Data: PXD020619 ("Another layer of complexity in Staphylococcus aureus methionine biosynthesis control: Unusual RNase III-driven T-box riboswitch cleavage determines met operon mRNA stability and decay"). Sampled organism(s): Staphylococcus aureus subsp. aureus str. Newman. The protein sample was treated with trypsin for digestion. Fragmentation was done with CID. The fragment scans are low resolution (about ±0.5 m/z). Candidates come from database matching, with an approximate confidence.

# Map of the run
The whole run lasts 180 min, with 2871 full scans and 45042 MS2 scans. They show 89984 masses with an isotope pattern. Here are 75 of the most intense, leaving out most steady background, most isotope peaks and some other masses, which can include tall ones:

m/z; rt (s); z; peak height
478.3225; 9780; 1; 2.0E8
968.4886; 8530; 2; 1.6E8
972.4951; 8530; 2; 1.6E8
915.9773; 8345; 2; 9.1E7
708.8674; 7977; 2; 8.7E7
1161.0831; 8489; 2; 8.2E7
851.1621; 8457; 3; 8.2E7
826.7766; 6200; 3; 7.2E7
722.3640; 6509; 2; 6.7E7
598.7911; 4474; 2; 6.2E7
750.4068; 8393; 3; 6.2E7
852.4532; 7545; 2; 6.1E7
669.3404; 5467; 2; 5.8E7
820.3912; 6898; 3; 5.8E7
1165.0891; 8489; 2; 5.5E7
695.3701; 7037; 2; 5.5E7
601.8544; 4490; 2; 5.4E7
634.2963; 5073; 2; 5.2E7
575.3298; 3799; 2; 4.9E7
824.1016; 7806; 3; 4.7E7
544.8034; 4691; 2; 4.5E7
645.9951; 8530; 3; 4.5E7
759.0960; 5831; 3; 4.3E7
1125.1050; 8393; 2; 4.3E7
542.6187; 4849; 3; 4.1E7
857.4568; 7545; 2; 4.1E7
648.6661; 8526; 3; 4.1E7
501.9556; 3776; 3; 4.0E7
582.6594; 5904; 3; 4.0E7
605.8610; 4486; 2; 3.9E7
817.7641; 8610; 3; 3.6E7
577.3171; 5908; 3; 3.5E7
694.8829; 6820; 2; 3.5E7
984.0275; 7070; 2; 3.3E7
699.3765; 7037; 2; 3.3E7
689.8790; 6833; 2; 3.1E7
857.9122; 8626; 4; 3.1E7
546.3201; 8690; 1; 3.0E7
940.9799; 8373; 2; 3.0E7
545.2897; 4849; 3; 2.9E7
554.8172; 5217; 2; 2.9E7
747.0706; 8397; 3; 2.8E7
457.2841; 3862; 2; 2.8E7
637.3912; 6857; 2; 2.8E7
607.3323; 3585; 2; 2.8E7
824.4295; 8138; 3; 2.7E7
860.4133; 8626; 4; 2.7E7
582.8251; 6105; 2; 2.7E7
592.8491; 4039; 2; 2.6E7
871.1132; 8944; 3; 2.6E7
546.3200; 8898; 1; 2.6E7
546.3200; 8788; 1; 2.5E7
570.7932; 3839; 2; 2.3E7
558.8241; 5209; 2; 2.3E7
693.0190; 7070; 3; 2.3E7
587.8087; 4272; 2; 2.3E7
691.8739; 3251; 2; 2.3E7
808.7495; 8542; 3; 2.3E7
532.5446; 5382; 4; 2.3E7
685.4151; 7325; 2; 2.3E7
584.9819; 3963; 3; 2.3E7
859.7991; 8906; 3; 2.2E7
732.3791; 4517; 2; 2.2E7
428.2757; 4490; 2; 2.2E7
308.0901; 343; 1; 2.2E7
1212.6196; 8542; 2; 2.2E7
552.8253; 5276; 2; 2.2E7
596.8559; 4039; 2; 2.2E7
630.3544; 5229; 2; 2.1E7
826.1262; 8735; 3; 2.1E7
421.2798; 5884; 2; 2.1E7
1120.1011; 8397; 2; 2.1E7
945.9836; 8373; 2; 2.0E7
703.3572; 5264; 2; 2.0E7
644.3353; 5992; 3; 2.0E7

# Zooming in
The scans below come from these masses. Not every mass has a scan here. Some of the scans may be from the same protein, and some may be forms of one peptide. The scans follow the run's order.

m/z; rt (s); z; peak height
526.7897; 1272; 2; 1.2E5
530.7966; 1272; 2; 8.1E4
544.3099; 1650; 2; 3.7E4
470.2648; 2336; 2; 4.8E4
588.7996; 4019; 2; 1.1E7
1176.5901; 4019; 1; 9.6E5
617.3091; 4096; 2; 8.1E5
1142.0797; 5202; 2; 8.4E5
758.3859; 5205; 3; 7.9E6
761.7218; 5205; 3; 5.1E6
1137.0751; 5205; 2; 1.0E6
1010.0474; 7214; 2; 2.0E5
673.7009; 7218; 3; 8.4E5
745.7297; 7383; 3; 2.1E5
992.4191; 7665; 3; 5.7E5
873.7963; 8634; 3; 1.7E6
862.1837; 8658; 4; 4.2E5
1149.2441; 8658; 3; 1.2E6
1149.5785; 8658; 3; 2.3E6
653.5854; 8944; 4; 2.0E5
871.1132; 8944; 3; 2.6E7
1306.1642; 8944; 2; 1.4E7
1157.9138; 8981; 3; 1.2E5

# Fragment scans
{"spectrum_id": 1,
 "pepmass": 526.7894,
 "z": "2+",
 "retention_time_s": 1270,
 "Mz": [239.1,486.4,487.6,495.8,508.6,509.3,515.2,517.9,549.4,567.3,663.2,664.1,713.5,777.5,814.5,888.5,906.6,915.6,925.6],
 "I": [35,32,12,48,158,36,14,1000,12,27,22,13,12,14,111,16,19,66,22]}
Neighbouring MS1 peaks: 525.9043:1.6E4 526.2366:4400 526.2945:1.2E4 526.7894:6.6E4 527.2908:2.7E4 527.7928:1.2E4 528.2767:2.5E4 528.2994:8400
Top hit: HTTVQPLEK 50%; else HTTVQPIEK 50%
The sequence fits with Ile and with Leu.
Protein: Proline--tRNA ligase (proS, A6QGG3)
Assigned peaks (best match): [(517.9, "parent-H2O 2+"), (814.5, "y7"), (915.6, "y8"), (239.1, "b2"), (486.4, "y4"), (567.3, "b5"), (906.6, "b8"), (888.5, "b8-H2O"), (777.5, "b7"), (549.4, "b5-H2O")]

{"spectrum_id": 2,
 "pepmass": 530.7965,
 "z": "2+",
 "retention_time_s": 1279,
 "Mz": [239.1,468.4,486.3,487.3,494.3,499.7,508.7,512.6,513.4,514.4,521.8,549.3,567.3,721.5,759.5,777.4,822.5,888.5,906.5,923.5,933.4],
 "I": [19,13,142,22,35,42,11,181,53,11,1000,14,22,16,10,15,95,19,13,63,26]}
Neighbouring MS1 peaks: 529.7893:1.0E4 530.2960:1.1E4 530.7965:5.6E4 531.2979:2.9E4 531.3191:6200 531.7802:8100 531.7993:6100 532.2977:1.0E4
Top hit: HTTVQPLEK(+8.01) 50%; else HTTVQPIEK(+8.01) 50%
The sequence fits with Ile and with Leu.
Protein: Proline--tRNA ligase (proS, A6QGG3)
Assigned peaks (best match): [(521.8, "parent-H2O 2+"), (822.5, "y7"), (923.5, "y8"), (494.3, "y4"), (567.3, "b5"), (888.5, "b8-H2O"), (239.1, "b2"), (777.4, "b7"), (549.3, "b5-H2O")]

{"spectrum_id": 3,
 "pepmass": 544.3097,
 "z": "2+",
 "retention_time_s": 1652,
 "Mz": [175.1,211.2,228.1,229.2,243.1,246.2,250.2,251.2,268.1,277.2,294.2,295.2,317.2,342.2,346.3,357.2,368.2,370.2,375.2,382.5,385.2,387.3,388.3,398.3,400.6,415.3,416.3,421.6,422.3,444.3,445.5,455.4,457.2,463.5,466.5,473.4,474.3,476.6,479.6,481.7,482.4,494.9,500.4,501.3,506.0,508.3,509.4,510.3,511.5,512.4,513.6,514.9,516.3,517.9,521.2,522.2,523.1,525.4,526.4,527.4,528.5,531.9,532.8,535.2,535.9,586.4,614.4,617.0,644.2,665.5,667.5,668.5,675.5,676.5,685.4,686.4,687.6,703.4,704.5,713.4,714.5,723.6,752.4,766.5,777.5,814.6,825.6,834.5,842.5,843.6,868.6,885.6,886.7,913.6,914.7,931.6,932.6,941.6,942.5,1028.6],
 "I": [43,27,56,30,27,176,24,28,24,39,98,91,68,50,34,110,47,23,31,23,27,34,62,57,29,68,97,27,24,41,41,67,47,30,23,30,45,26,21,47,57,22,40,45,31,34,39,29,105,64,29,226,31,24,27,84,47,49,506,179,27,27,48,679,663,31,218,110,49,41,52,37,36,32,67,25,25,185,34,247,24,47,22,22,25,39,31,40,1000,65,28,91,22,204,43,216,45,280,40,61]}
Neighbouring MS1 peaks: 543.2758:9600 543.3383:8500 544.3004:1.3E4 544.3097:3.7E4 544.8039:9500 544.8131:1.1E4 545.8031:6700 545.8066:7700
Top hit: RASEGIVEVK 99%
Protein: Proline--tRNA ligase (proS, A6QGG3)
Assigned peaks: [(842.5, "b8"), (535.2, "parent-H2O 2+"), (941.6, "b9"), (713.4, "b7"), (614.4, "b6"), (931.6, "y9"), (913.6, "a9 or y9-H2O"), (246.2, "y2"), (357.2, "y3-H2O or b7 2+"), (294.2, "y5 2+"), (416.3, "a4"), (474.3, "y4"), (501.3, "b5"), (932.6, "y9 iso1"), (444.3, "b4"), (942.5, "b9 iso1"), (825.6, "b8-NH3"), (375.2, "y3"), (211.2, "b2-NH3"), (714.5, "b7 iso1")]

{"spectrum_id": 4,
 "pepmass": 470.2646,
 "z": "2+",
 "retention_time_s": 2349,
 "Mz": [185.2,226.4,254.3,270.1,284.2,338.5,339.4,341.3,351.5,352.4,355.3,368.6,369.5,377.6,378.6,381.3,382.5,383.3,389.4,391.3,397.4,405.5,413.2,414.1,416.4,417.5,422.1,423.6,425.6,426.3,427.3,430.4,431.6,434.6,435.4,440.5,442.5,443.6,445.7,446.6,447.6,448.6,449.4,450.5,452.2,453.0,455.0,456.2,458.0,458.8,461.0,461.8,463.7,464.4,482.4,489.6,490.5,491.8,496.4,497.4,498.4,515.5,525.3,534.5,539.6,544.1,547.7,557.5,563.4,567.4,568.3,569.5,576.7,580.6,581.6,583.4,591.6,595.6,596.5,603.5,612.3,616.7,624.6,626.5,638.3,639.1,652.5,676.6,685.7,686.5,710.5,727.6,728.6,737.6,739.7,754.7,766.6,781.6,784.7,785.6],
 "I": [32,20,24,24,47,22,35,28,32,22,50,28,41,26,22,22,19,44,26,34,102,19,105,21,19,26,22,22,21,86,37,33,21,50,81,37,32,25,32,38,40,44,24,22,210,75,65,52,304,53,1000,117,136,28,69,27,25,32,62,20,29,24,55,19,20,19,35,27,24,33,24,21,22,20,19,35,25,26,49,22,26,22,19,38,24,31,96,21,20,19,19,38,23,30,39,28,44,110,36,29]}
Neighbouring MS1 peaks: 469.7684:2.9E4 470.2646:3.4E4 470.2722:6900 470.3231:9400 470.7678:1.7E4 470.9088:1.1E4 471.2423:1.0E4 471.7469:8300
Top hit: ASEGIVEVK(+8.01) 99%
Protein: Proline--tRNA ligase (proS, A6QGG3)
Assigned peaks: [(461.0, "parent-H2O 2+"), (781.6, "y7"), (652.5, "y6"), (482.4, "y4"), (383.3, "y3"), (254.3, "y2")]

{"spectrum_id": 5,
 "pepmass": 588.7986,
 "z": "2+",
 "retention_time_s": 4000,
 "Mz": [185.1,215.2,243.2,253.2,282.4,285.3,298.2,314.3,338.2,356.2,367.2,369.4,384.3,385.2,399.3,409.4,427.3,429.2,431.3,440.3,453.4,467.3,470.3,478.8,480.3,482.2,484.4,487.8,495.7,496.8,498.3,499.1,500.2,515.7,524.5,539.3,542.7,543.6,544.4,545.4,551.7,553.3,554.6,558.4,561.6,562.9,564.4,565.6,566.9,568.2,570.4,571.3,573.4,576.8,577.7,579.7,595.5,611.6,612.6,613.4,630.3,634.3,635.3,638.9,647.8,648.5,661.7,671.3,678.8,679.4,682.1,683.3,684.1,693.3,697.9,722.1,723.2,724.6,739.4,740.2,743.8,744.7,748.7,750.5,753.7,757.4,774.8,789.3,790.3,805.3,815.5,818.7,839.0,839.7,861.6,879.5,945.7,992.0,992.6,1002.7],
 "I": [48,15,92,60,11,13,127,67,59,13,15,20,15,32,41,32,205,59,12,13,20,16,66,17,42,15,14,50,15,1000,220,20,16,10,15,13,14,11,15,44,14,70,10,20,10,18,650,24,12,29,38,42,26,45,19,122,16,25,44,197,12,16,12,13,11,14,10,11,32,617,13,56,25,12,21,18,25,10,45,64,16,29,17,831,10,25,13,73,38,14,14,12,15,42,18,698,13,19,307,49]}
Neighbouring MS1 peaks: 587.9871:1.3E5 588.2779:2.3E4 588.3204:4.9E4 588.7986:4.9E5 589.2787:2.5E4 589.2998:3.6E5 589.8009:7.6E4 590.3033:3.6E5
Top hit: ALLEADPEYR 99%
Protein: Small ribosomal subunit protein uS9 (rpsI, A6QJ59)
Assigned peaks: [(496.8, "y8 2+"), (750.5, "y6"), (879.5, "y7"), (564.4, "y4"), (679.4, "y5"), (992.6, "y8"), (498.3, "b5"), (427.3, "b4"), (613.4, "b6"), (298.2, "b3"), (579.7, "parent-H2O 2+"), (338.2, "y2"), (1002.7, "b9"), (185.1, "b2"), (839.7, "b8"), (480.3, "b5-H2O"), (399.3, "a4"), (409.4, "b4-H2O")]

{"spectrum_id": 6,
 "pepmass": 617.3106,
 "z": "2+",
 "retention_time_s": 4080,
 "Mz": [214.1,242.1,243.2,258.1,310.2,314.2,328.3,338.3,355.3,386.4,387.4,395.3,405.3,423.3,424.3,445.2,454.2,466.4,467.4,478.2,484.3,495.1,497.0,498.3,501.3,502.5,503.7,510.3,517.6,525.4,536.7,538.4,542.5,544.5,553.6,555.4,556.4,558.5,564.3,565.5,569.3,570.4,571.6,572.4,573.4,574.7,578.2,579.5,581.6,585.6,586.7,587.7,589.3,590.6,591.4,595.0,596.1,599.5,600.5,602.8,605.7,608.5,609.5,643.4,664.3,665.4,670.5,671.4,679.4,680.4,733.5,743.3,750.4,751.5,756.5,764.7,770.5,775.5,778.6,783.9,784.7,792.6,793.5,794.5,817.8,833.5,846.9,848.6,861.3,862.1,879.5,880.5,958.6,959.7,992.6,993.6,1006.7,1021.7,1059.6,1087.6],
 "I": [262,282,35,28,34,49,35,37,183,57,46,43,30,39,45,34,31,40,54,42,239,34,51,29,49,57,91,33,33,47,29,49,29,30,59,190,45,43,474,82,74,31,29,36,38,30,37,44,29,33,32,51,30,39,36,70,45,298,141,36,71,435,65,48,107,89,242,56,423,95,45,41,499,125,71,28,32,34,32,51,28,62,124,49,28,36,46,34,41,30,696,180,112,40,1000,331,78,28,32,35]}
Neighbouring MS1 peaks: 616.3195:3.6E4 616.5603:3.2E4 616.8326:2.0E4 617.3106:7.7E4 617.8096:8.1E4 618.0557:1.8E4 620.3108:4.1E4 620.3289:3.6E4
Against scan 5, the neutral mass is about 57.02 Da heavier. Shared peaks include scan 5's y2, y4, y5, y6, y7 and y8. Moved by the same mass: scan 5's b2 to 242.1, b3 to 355.3, b4 to 484.3, b5 to 555.4, b6 to 670.5.
Top hit: (+57.02)-ALLEADPEYR 65%; else another sequence or form 35%
Protein: Small ribosomal subunit protein uS9 (rpsI, A6QJ59), if the peptide is right
Assigned peaks: [(992.6, "y8"), (879.5, "y7"), (750.4, "y6"), (564.3, "y4"), (608.5, "parent-H2O 2+"), (679.4, "y5"), (993.6, "y8 iso1"), (242.1, "b2"), (214.1, "a2"), (670.5, "b6"), (484.3, "b4"), (555.4, "b5"), (355.3, "b3"), (880.5, "y7 iso1"), (751.5, "y6 iso1"), (680.4, "y5 iso1"), (565.5, "y4 iso1"), (671.4, "b6 iso1"), (467.4, "y3"), (556.4, "b5 iso1"), (466.4, "b4-H2O"), (338.3, "y2"), (1059.6, "b9")]

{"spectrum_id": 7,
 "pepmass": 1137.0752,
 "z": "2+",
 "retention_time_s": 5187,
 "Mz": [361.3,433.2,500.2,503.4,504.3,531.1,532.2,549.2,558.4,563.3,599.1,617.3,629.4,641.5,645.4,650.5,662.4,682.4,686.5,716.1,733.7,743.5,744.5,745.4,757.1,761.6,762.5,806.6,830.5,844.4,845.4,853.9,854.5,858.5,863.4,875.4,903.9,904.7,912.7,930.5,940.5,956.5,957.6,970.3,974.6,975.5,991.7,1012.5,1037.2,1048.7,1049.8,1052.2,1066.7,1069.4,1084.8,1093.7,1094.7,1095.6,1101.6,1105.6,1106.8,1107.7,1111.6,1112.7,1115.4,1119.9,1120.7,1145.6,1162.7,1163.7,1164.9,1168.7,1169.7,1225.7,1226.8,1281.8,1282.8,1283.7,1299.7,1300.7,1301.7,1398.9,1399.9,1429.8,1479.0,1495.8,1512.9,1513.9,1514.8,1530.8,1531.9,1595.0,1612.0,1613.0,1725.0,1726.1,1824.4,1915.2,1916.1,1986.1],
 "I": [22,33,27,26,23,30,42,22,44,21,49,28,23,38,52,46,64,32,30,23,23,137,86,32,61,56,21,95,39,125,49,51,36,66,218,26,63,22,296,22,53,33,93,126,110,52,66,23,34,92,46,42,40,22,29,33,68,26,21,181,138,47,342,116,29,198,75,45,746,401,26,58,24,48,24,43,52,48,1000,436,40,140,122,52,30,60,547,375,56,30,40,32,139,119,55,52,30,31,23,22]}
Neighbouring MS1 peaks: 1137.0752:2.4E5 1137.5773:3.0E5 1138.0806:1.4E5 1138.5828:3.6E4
Top hit: GNYDVLVNVHGGGFTGQAQAIR 99%
Protein: Small ribosomal subunit protein uS9 (rpsI, A6QJ59)
Assigned peaks: [(1299.7, "y13"), (1162.7, "y12"), (1512.9, "y15"), (1300.7, "y13 iso1"), (1163.7, "y12 iso1"), (1513.9, "y15 iso1"), (1111.6, "b10"), (912.7, "y18 2+"), (863.4, "y17 2+"), (1105.6, "y11"), (1398.9, "y14"), (1612.0, "y16"), (743.5, "y7 or b7-H2O"), (970.3, "y19 2+"), (844.4, "y8"), (1399.9, "y14 iso1"), (1613.0, "y16 iso1"), (1112.7, "b10 iso1"), (974.6, "b9"), (806.6, "y16 2+"), (957.6, "b9-NH3"), (1048.7, "y10"), (1094.7, "b10-NH3"), (991.7, "y9"), (858.5, "b8-NH3"), (662.4, "b6"), (1495.8, "y15-NH3"), (1168.7, "b11"), (761.6, "b7"), (1725.0, "y17"), (1726.1, "y17 iso1"), (645.4, "b6-NH3"), (1429.8, "b14"), (975.5, "b9 iso1"), (845.4, "y8 iso1"), (1225.7, "b12"), (1049.8, "y10 iso1"), (650.5, "y13 2+"), (1145.6, "y12-NH3"), (558.4, "y5"), (1281.8, "y13-H2O"), (532.2, "b5-NH3"), (956.5, "b9-H2O"), (1093.7, "b10-H2O"), (433.2, "b4-NH3"), (1530.8, "b15"), (686.5, "y6"), (875.4, "b8"), (1095.6, "b10-NH3 iso1"), (1169.7, "b11 iso1"), (1226.8, "b12 iso1"), (1986.1, "b20"), (549.2, "b5"), (762.5, "b7 iso1")]

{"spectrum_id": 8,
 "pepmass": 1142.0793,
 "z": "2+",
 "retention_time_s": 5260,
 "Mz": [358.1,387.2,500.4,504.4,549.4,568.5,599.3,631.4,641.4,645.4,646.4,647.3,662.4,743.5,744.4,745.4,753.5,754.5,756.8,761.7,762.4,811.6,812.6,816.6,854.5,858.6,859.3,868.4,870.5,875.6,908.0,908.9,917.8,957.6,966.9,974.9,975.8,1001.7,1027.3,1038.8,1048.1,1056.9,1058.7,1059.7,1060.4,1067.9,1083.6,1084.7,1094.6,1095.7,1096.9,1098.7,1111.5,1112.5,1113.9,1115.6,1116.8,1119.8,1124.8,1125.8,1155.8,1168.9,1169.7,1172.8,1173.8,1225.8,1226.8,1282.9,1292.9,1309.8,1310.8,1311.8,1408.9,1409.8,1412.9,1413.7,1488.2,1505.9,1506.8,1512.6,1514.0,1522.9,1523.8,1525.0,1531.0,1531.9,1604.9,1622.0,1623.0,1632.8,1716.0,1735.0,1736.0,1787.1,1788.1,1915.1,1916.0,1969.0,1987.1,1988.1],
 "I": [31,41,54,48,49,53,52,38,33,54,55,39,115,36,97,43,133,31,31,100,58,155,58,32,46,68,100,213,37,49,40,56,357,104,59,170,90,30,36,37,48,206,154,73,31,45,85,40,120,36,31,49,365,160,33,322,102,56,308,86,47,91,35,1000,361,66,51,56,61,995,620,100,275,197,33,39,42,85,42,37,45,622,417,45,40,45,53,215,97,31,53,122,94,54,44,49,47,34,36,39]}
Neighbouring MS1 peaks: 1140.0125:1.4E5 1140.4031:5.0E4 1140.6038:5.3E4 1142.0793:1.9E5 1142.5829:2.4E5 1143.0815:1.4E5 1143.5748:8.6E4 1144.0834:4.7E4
Relative to scan 7, the neutral mass is about 10.01 Da heavier. The peaks in common include scan 7's b5, b6, b8, b10, b11 and b12. Moved by the same mass: scan 7's y5 to 568.5, y8 to 854.5, y9 to 1001.7, y10 to 1058.7, y11 to 1115.6.
Top hit: GNYDVLVNVHGGGFTGQAQAIR(+10.01) 99%
Protein: Small ribosomal subunit protein uS9 (rpsI, A6QJ59)
Assigned peaks: [(1172.8, "y12"), (1309.8, "y13"), (1522.9, "y15"), (1310.8, "y13 iso1"), (1523.8, "y15 iso1"), (1111.5, "b10"), (1173.8, "y12 iso1"), (917.8, "y18 2+"), (1115.6, "y11"), (1408.9, "y14"), (1622.0, "y16"), (868.4, "y17 2+"), (1056.9, "y20 2+"), (1409.8, "y14 iso1"), (974.9, "y19 2+"), (1112.5, "b10 iso1"), (811.6, "y16 2+"), (1058.7, "y10"), (753.5, "y7"), (1735.0, "y17"), (1094.6, "b10-NH3"), (662.4, "b6"), (957.6, "b9-NH3"), (1116.8, "y11 iso1"), (859.3, "y17-H2O 2+"), (1623.0, "y16 iso1"), (744.4, "b7-NH3"), (1736.0, "y17 iso1"), (1168.9, "b11"), (1505.9, "y15-NH3"), (1083.6, "a10"), (1059.7, "y10 iso1"), (1225.8, "b12"), (1787.1, "b18"), (645.4, "b6-NH3"), (568.5, "y5"), (1716.0, "b17"), (1604.9, "y16-NH3"), (1226.8, "b12 iso1"), (875.6, "b8"), (549.4, "b5"), (1098.7, "y11-NH3"), (1915.1, "b19"), (1916.0, "b19 iso1"), (854.5, "y8"), (1514.0, "b15-NH3"), (1788.1, "b18 iso1"), (745.4, "b7-NH3 iso1"), (1506.8, "y15-NH3 iso1"), (1095.7, "b10-NH3 iso1"), (743.5, "b7-H2O"), (1169.7, "b11 iso1"), (1969.0, "b20-NH3"), (1412.9, "b14-NH3"), (1113.9, "y21 2+"), (754.5, "y7 iso1"), (1001.7, "y9")]

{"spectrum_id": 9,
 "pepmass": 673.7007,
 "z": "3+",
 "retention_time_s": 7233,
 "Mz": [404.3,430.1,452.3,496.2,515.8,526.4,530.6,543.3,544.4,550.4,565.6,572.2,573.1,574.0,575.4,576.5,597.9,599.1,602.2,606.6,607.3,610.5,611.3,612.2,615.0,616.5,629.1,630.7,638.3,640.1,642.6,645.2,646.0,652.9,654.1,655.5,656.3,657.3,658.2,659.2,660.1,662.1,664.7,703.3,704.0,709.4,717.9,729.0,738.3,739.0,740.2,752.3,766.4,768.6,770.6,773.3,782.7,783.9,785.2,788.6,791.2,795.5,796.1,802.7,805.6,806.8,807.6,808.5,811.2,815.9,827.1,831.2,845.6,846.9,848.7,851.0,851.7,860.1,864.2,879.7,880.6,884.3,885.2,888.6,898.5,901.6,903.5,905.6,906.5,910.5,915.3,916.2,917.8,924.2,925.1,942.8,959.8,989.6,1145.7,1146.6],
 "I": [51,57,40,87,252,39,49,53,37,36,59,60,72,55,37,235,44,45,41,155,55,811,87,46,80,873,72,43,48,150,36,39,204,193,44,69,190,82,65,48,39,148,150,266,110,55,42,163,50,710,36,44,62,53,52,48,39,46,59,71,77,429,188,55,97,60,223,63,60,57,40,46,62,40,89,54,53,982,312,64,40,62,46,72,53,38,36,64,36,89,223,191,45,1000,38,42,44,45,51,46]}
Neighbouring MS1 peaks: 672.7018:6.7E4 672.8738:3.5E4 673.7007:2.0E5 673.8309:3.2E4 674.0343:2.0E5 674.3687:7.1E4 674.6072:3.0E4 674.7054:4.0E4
Top hit: TAQELADFLGR(+10.01)PVDEIVK(+8.01) 99%
Protein: Proline--tRNA ligase (proS, A6QGG3)
Assigned peaks: [(924.2, "y16 2+"), (860.1, "y15 2+"), (616.5, "y16 3+"), (739.0, "y13 2+"), (795.5, "y14 2+"), (703.3, "y12 2+"), (515.8, "y9 2+"), (807.6, "y7"), (646.0, "y11 2+"), (640.1, "y17 3+"), (496.2, "y4"), (808.5, "y7 iso1"), (430.1, "b4"), (543.3, "b5"), (989.6, "b9")]

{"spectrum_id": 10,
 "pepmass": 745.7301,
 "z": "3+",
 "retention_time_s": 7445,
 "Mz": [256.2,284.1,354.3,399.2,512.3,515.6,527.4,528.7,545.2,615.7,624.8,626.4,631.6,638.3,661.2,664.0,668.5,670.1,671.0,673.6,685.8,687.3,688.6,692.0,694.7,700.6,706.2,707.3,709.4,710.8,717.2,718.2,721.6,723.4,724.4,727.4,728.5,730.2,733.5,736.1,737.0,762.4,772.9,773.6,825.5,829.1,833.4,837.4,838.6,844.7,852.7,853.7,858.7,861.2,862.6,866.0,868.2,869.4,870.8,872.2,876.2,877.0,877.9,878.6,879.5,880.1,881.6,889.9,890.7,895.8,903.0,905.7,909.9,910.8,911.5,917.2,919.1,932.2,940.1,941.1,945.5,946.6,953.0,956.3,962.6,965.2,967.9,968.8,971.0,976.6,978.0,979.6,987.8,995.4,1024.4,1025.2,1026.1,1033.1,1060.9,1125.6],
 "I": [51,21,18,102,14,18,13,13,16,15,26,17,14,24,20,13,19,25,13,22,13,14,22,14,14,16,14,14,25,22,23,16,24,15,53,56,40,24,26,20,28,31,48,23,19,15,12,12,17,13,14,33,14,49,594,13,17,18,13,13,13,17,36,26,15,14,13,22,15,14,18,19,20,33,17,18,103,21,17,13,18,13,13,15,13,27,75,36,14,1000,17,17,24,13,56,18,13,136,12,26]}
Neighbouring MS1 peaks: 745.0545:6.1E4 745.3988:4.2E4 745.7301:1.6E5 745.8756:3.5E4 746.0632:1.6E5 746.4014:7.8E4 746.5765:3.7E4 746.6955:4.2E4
Top hit: AEVVYEPNHK(+8.01)HTTVQPLEK(+8.01) 45%; else AEVVYEPNHK(+8.01)HTTVQPIEK(+8.01) 45%
The sequence fits with Ile and with Leu.
Protein: Proline--tRNA ligase (proS, A6QGG3)
Assigned peaks (best match): [(976.6, "b17 2+"), (862.6, "b15-H2O 2+"), (919.1, "y15 2+"), (399.2, "b4"), (724.4, "y12 2+"), (772.9, "y13 2+"), (721.6, "y6"), (284.1, "y2")]

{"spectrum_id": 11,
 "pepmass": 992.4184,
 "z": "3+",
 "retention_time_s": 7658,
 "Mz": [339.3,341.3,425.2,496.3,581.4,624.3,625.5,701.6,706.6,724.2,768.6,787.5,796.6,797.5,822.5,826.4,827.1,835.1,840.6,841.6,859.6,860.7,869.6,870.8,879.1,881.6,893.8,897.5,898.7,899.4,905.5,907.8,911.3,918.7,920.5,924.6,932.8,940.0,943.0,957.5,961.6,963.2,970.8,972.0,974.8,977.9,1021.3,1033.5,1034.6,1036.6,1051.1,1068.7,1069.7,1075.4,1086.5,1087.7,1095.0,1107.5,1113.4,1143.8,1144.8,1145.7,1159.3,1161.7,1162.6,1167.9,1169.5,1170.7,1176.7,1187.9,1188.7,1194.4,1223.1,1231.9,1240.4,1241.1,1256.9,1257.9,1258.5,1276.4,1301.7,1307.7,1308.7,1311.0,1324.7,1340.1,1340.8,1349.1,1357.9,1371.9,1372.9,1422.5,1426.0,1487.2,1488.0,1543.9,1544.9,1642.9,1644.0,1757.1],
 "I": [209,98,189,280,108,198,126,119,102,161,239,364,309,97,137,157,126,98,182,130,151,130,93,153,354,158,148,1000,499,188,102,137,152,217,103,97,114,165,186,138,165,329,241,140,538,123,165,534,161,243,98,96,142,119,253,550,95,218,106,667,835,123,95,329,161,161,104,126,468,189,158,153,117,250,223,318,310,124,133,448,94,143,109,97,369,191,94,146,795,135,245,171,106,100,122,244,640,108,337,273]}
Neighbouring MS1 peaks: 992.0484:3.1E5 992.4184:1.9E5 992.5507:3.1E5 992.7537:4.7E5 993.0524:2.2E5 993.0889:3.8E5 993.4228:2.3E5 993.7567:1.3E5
Top hit: DAYSFHADEASLDQTYQDMYQAYSR 99%
Protein: Proline--tRNA ligase (proS, A6QGG3)
Assigned peaks: [(1357.9, "b23 2+"), (1033.5, "y8"), (1176.7, "b20 2+"), (1276.4, "b22 2+"), (1324.7, "y10"), (787.5, "y6"), (1161.7, "y9"), (963.2, "b17-H2O 2+"), (496.3, "y4"), (1036.6, "b9"), (970.8, "y16 2+"), (1107.5, "b10"), (918.7, "y7"), (624.3, "y5"), (425.2, "y3"), (1422.5, "b13"), (1162.6, "y9 iso1"), (1034.6, "y8 iso1"), (1194.4, "b11"), (1307.7, "b12"), (1308.7, "b12 iso1"), (581.4, "y9 2+"), (835.1, "y13 2+"), (1095.0, "b19 2+")]

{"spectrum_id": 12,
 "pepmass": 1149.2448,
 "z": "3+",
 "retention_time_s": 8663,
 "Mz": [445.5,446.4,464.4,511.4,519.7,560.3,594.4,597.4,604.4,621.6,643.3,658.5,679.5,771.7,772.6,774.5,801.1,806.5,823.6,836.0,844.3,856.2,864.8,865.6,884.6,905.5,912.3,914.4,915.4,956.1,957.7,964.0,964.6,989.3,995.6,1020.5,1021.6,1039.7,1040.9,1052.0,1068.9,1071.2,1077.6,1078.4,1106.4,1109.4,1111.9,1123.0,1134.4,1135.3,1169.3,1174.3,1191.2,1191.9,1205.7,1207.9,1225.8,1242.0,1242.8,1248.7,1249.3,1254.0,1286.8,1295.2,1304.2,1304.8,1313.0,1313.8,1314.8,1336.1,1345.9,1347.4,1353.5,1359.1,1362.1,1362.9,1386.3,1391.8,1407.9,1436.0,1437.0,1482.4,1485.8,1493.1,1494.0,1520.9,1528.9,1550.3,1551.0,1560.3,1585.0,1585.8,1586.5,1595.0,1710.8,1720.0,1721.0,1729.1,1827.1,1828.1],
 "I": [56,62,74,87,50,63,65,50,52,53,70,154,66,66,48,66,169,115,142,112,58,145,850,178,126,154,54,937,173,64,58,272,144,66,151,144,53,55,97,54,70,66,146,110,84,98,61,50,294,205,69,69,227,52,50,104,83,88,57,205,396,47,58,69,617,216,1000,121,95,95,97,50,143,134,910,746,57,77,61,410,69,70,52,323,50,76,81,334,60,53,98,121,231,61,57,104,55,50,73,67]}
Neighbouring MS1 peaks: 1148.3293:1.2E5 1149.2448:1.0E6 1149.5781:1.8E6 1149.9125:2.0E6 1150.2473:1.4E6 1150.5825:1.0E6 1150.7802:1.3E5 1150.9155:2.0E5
Top hit: IYADNFVQDLNNLVVGANEDGYHLINVNVGR 99%
Protein: Proline--tRNA ligase (proS, A6QGG3)
Assigned peaks: [(914.4, "y17 2+"), (1362.1, "y25 2+"), (864.8, "y16 2+"), (1550.3, "y28 2+"), (1134.4, "y21 2+"), (658.5, "y6"), (1020.5, "y19 2+"), (823.6, "b7"), (884.6, "y8"), (806.5, "b7-NH3"), (836.0, "y15 2+"), (511.4, "y9 2+"), (1520.9, "b13"), (560.3, "b5-NH3"), (621.6, "y11 2+"), (1485.8, "y13")]

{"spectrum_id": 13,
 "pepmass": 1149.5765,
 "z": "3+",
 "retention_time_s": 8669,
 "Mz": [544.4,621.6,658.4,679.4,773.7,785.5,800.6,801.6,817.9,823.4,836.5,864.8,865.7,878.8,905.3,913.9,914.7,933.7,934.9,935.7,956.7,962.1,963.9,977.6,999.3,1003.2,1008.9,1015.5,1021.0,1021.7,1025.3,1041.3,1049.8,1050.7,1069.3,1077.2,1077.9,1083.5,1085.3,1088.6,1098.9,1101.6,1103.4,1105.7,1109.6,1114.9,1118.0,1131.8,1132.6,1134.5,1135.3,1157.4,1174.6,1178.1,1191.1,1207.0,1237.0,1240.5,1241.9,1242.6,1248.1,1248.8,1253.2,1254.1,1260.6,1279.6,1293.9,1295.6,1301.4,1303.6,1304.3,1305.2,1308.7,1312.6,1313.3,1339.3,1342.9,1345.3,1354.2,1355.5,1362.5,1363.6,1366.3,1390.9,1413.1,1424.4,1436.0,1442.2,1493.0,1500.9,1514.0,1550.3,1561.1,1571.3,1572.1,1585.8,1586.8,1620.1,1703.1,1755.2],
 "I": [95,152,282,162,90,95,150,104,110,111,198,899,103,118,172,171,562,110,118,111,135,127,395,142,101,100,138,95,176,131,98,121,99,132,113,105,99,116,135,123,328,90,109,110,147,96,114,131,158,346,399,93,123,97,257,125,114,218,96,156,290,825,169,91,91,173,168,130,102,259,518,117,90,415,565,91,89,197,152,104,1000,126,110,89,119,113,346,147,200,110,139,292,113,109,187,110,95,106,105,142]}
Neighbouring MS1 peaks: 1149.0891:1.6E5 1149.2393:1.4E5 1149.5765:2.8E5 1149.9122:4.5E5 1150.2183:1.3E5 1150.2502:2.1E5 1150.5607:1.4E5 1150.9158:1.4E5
Relative to scan 12, this peptide measures about 1.00 Da heavier. Recurring here: scan 12's b7, y6, y15 2+, y16 2+, y17 2+, y21 2+ and y25 2+.
Top hit: IYADNFVQDLNNLVVGAN(+0.98)EDGYHLINVNVGR 55%; else IYADNFVQDLNNLVVGANEDGYHLIN(+0.98)VNVGR 10%; else another sequence or form 35%
Localization is not certain.
Protein: Proline--tRNA ligase (proS, A6QGG3), if the peptide is right
Assigned peaks (best match): [(1362.5, "y25 2+"), (864.8, "y16 2+"), (1248.8, "y23 2+"), (914.7, "y17 2+"), (1312.6, "y24 2+"), (963.9, "y18 2+"), (1436.0, "y26 2+"), (1134.5, "y21 2+"), (658.4, "y6"), (1191.1, "y22 2+"), (1493.0, "y27 2+ or b27-H2O 2+"), (836.5, "y15 2+"), (1021.7, "y9"), (823.4, "b7"), (1585.8, "y29 2+"), (1103.4, "b20 2+"), (1241.9, "y11"), (544.4, "y5")]

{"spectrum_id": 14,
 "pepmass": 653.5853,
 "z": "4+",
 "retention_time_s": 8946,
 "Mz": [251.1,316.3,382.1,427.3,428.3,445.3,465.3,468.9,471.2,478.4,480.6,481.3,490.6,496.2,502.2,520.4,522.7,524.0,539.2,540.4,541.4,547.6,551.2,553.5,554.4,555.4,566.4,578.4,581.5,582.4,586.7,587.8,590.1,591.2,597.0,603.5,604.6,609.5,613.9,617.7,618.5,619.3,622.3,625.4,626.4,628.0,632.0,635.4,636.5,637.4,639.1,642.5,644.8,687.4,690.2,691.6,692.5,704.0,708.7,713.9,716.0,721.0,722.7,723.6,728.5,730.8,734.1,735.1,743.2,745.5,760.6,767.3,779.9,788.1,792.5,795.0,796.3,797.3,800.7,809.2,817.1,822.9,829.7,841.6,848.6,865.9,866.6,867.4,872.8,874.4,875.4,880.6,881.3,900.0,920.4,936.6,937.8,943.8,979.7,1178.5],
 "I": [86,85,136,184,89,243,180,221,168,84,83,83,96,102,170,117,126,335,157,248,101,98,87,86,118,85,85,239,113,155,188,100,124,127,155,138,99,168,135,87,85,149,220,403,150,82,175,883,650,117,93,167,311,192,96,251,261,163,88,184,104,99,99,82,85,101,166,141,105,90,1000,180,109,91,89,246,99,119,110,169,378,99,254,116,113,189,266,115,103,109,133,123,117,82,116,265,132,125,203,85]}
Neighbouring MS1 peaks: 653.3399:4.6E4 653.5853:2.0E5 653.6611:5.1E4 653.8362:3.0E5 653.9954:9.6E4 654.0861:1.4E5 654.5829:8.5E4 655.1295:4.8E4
Top hit: EYLPFESLILDLNQPFDVTETK 90%
Protein: Small ribosomal subunit protein uS9 (rpsI, A6QJ59)
Assigned peaks: [(760.6, "y13 2+"), (817.1, "y14 2+"), (866.6, "b7"), (936.6, "y8"), (692.5, "y6"), (979.7, "b8"), (704.0, "y12 2+"), (937.8, "y8 iso1"), (848.6, "b7-H2O"), (478.4, "y4")]

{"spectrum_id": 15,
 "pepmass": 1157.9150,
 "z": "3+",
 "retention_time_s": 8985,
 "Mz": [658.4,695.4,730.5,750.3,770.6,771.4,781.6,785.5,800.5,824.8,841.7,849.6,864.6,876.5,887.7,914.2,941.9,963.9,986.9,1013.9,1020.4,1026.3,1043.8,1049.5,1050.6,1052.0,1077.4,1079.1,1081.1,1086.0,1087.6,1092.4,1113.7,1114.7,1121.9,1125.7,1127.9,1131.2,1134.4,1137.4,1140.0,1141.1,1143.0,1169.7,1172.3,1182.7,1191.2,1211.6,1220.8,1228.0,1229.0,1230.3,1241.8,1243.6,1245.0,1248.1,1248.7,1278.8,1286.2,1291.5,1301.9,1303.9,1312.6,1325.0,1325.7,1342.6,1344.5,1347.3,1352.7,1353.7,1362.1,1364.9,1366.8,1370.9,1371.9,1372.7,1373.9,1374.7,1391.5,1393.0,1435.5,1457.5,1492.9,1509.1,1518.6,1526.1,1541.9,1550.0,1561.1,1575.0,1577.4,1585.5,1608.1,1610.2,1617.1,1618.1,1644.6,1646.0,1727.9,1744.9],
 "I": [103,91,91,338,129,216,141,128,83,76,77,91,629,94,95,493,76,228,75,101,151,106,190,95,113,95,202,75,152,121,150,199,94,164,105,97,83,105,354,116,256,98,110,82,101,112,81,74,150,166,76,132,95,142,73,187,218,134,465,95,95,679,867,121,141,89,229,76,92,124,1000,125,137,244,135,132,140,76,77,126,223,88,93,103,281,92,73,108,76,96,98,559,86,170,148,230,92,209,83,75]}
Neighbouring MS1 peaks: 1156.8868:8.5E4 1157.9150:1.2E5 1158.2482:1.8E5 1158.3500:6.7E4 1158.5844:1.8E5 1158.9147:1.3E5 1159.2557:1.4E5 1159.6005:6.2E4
Against scan 12, this peptide measures about 26.01 Da heavier. The peaks in common include that scan's y6, y16 2+, y17 2+, y19 2+, y21 2+, y25 2+ and y28 2+.
Top hit: (+26.02)-IYADNFVQDLNNLVVGANEDGYHLINVNVGR 80%; else another sequence or form 20%
Protein: Proline--tRNA ligase (proS, A6QGG3), if the peptide is right
Assigned peaks: [(1362.1, "y25 2+"), (1312.6, "y24 2+"), (864.6, "y16 2+"), (1585.5, "y29 2+"), (914.2, "y17 2+"), (1134.4, "y21 2+"), (750.3, "b6"), (963.9, "y18 2+"), (1435.5, "y26 2+"), (771.4, "y7"), (1646.0, "b14"), (1077.4, "y20 2+"), (1092.4, "b9"), (1248.1, "y23 2+"), (1020.4, "y19 2+"), (1550.0, "y28 2+"), (658.4, "y6"), (1241.8, "y11"), (1727.9, "y16"), (1744.9, "b15")]

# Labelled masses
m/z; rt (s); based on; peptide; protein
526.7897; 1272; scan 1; HTTVQPLEK (I or L uncertain); proS
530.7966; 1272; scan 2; HTTVQPLEK(+8.01) (I or L uncertain); proS
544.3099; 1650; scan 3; RASEGIVEVK; proS
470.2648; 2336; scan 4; ASEGIVEVK(+8.01); proS
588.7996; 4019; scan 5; ALLEADPEYR; rpsI
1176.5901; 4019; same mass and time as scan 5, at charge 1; ALLEADPEYR; rpsI
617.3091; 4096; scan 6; (+57.02)-ALLEADPEYR (uncertain); rpsI, if the peptide is right
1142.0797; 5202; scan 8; GNYDVLVNVHGGGFTGQAQAIR(+10.01); rpsI
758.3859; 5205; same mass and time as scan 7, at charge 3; GNYDVLVNVHGGGFTGQAQAIR; rpsI
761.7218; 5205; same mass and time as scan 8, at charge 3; GNYDVLVNVHGGGFTGQAQAIR(+10.01); rpsI
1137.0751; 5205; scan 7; GNYDVLVNVHGGGFTGQAQAIR; rpsI
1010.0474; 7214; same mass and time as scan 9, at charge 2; TAQELADFLGR(+10.01)PVDEIVK(+8.01); proS
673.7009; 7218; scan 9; TAQELADFLGR(+10.01)PVDEIVK(+8.01); proS
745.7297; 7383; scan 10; AEVVYEPNHK(+8.01)HTTVQPLEK(+8.01) (I or L uncertain); proS
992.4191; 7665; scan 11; DAYSFHADEASLDQTYQDMYQAYSR; proS
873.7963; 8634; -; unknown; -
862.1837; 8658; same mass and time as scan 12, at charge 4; IYADNFVQDLNNLVVGANEDGYHLINVNVGR; proS
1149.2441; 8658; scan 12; IYADNFVQDLNNLVVGANEDGYHLINVNVGR; proS
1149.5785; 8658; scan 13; IYADNFVQDLNNLVVGAN(+0.98)EDGYHLINVNVGR (uncertain); proS, if the peptide is right
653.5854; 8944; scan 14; EYLPFESLILDLNQPFDVTETK; rpsI
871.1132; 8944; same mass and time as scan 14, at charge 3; EYLPFESLILDLNQPFDVTETK; rpsI
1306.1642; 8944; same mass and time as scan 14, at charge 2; EYLPFESLILDLNQPFDVTETK; rpsI
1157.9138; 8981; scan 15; (+26.02)-IYADNFVQDLNNLVVGANEDGYHLINVNVGR (uncertain); proS, if the peptide is right

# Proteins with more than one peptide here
- Scans 1, 2, 3, 4, 9, 10, 11 and 12: 7 peptides of Proline--tRNA ligase (proS, A6QGG3). These scans cover residues 159-183, 236-254, 262-279, 343-373 and 531-540 of its 567 residues. Scans 13 and 15 may belong here too.
- Scans 5, 7, 8 and 14: 3 peptides of Small ribosomal subunit protein uS9 (rpsI, A6QJ59). These scans cover residues 37-80 and 86-95 of its 130 residues. Scan 6 may belong here too.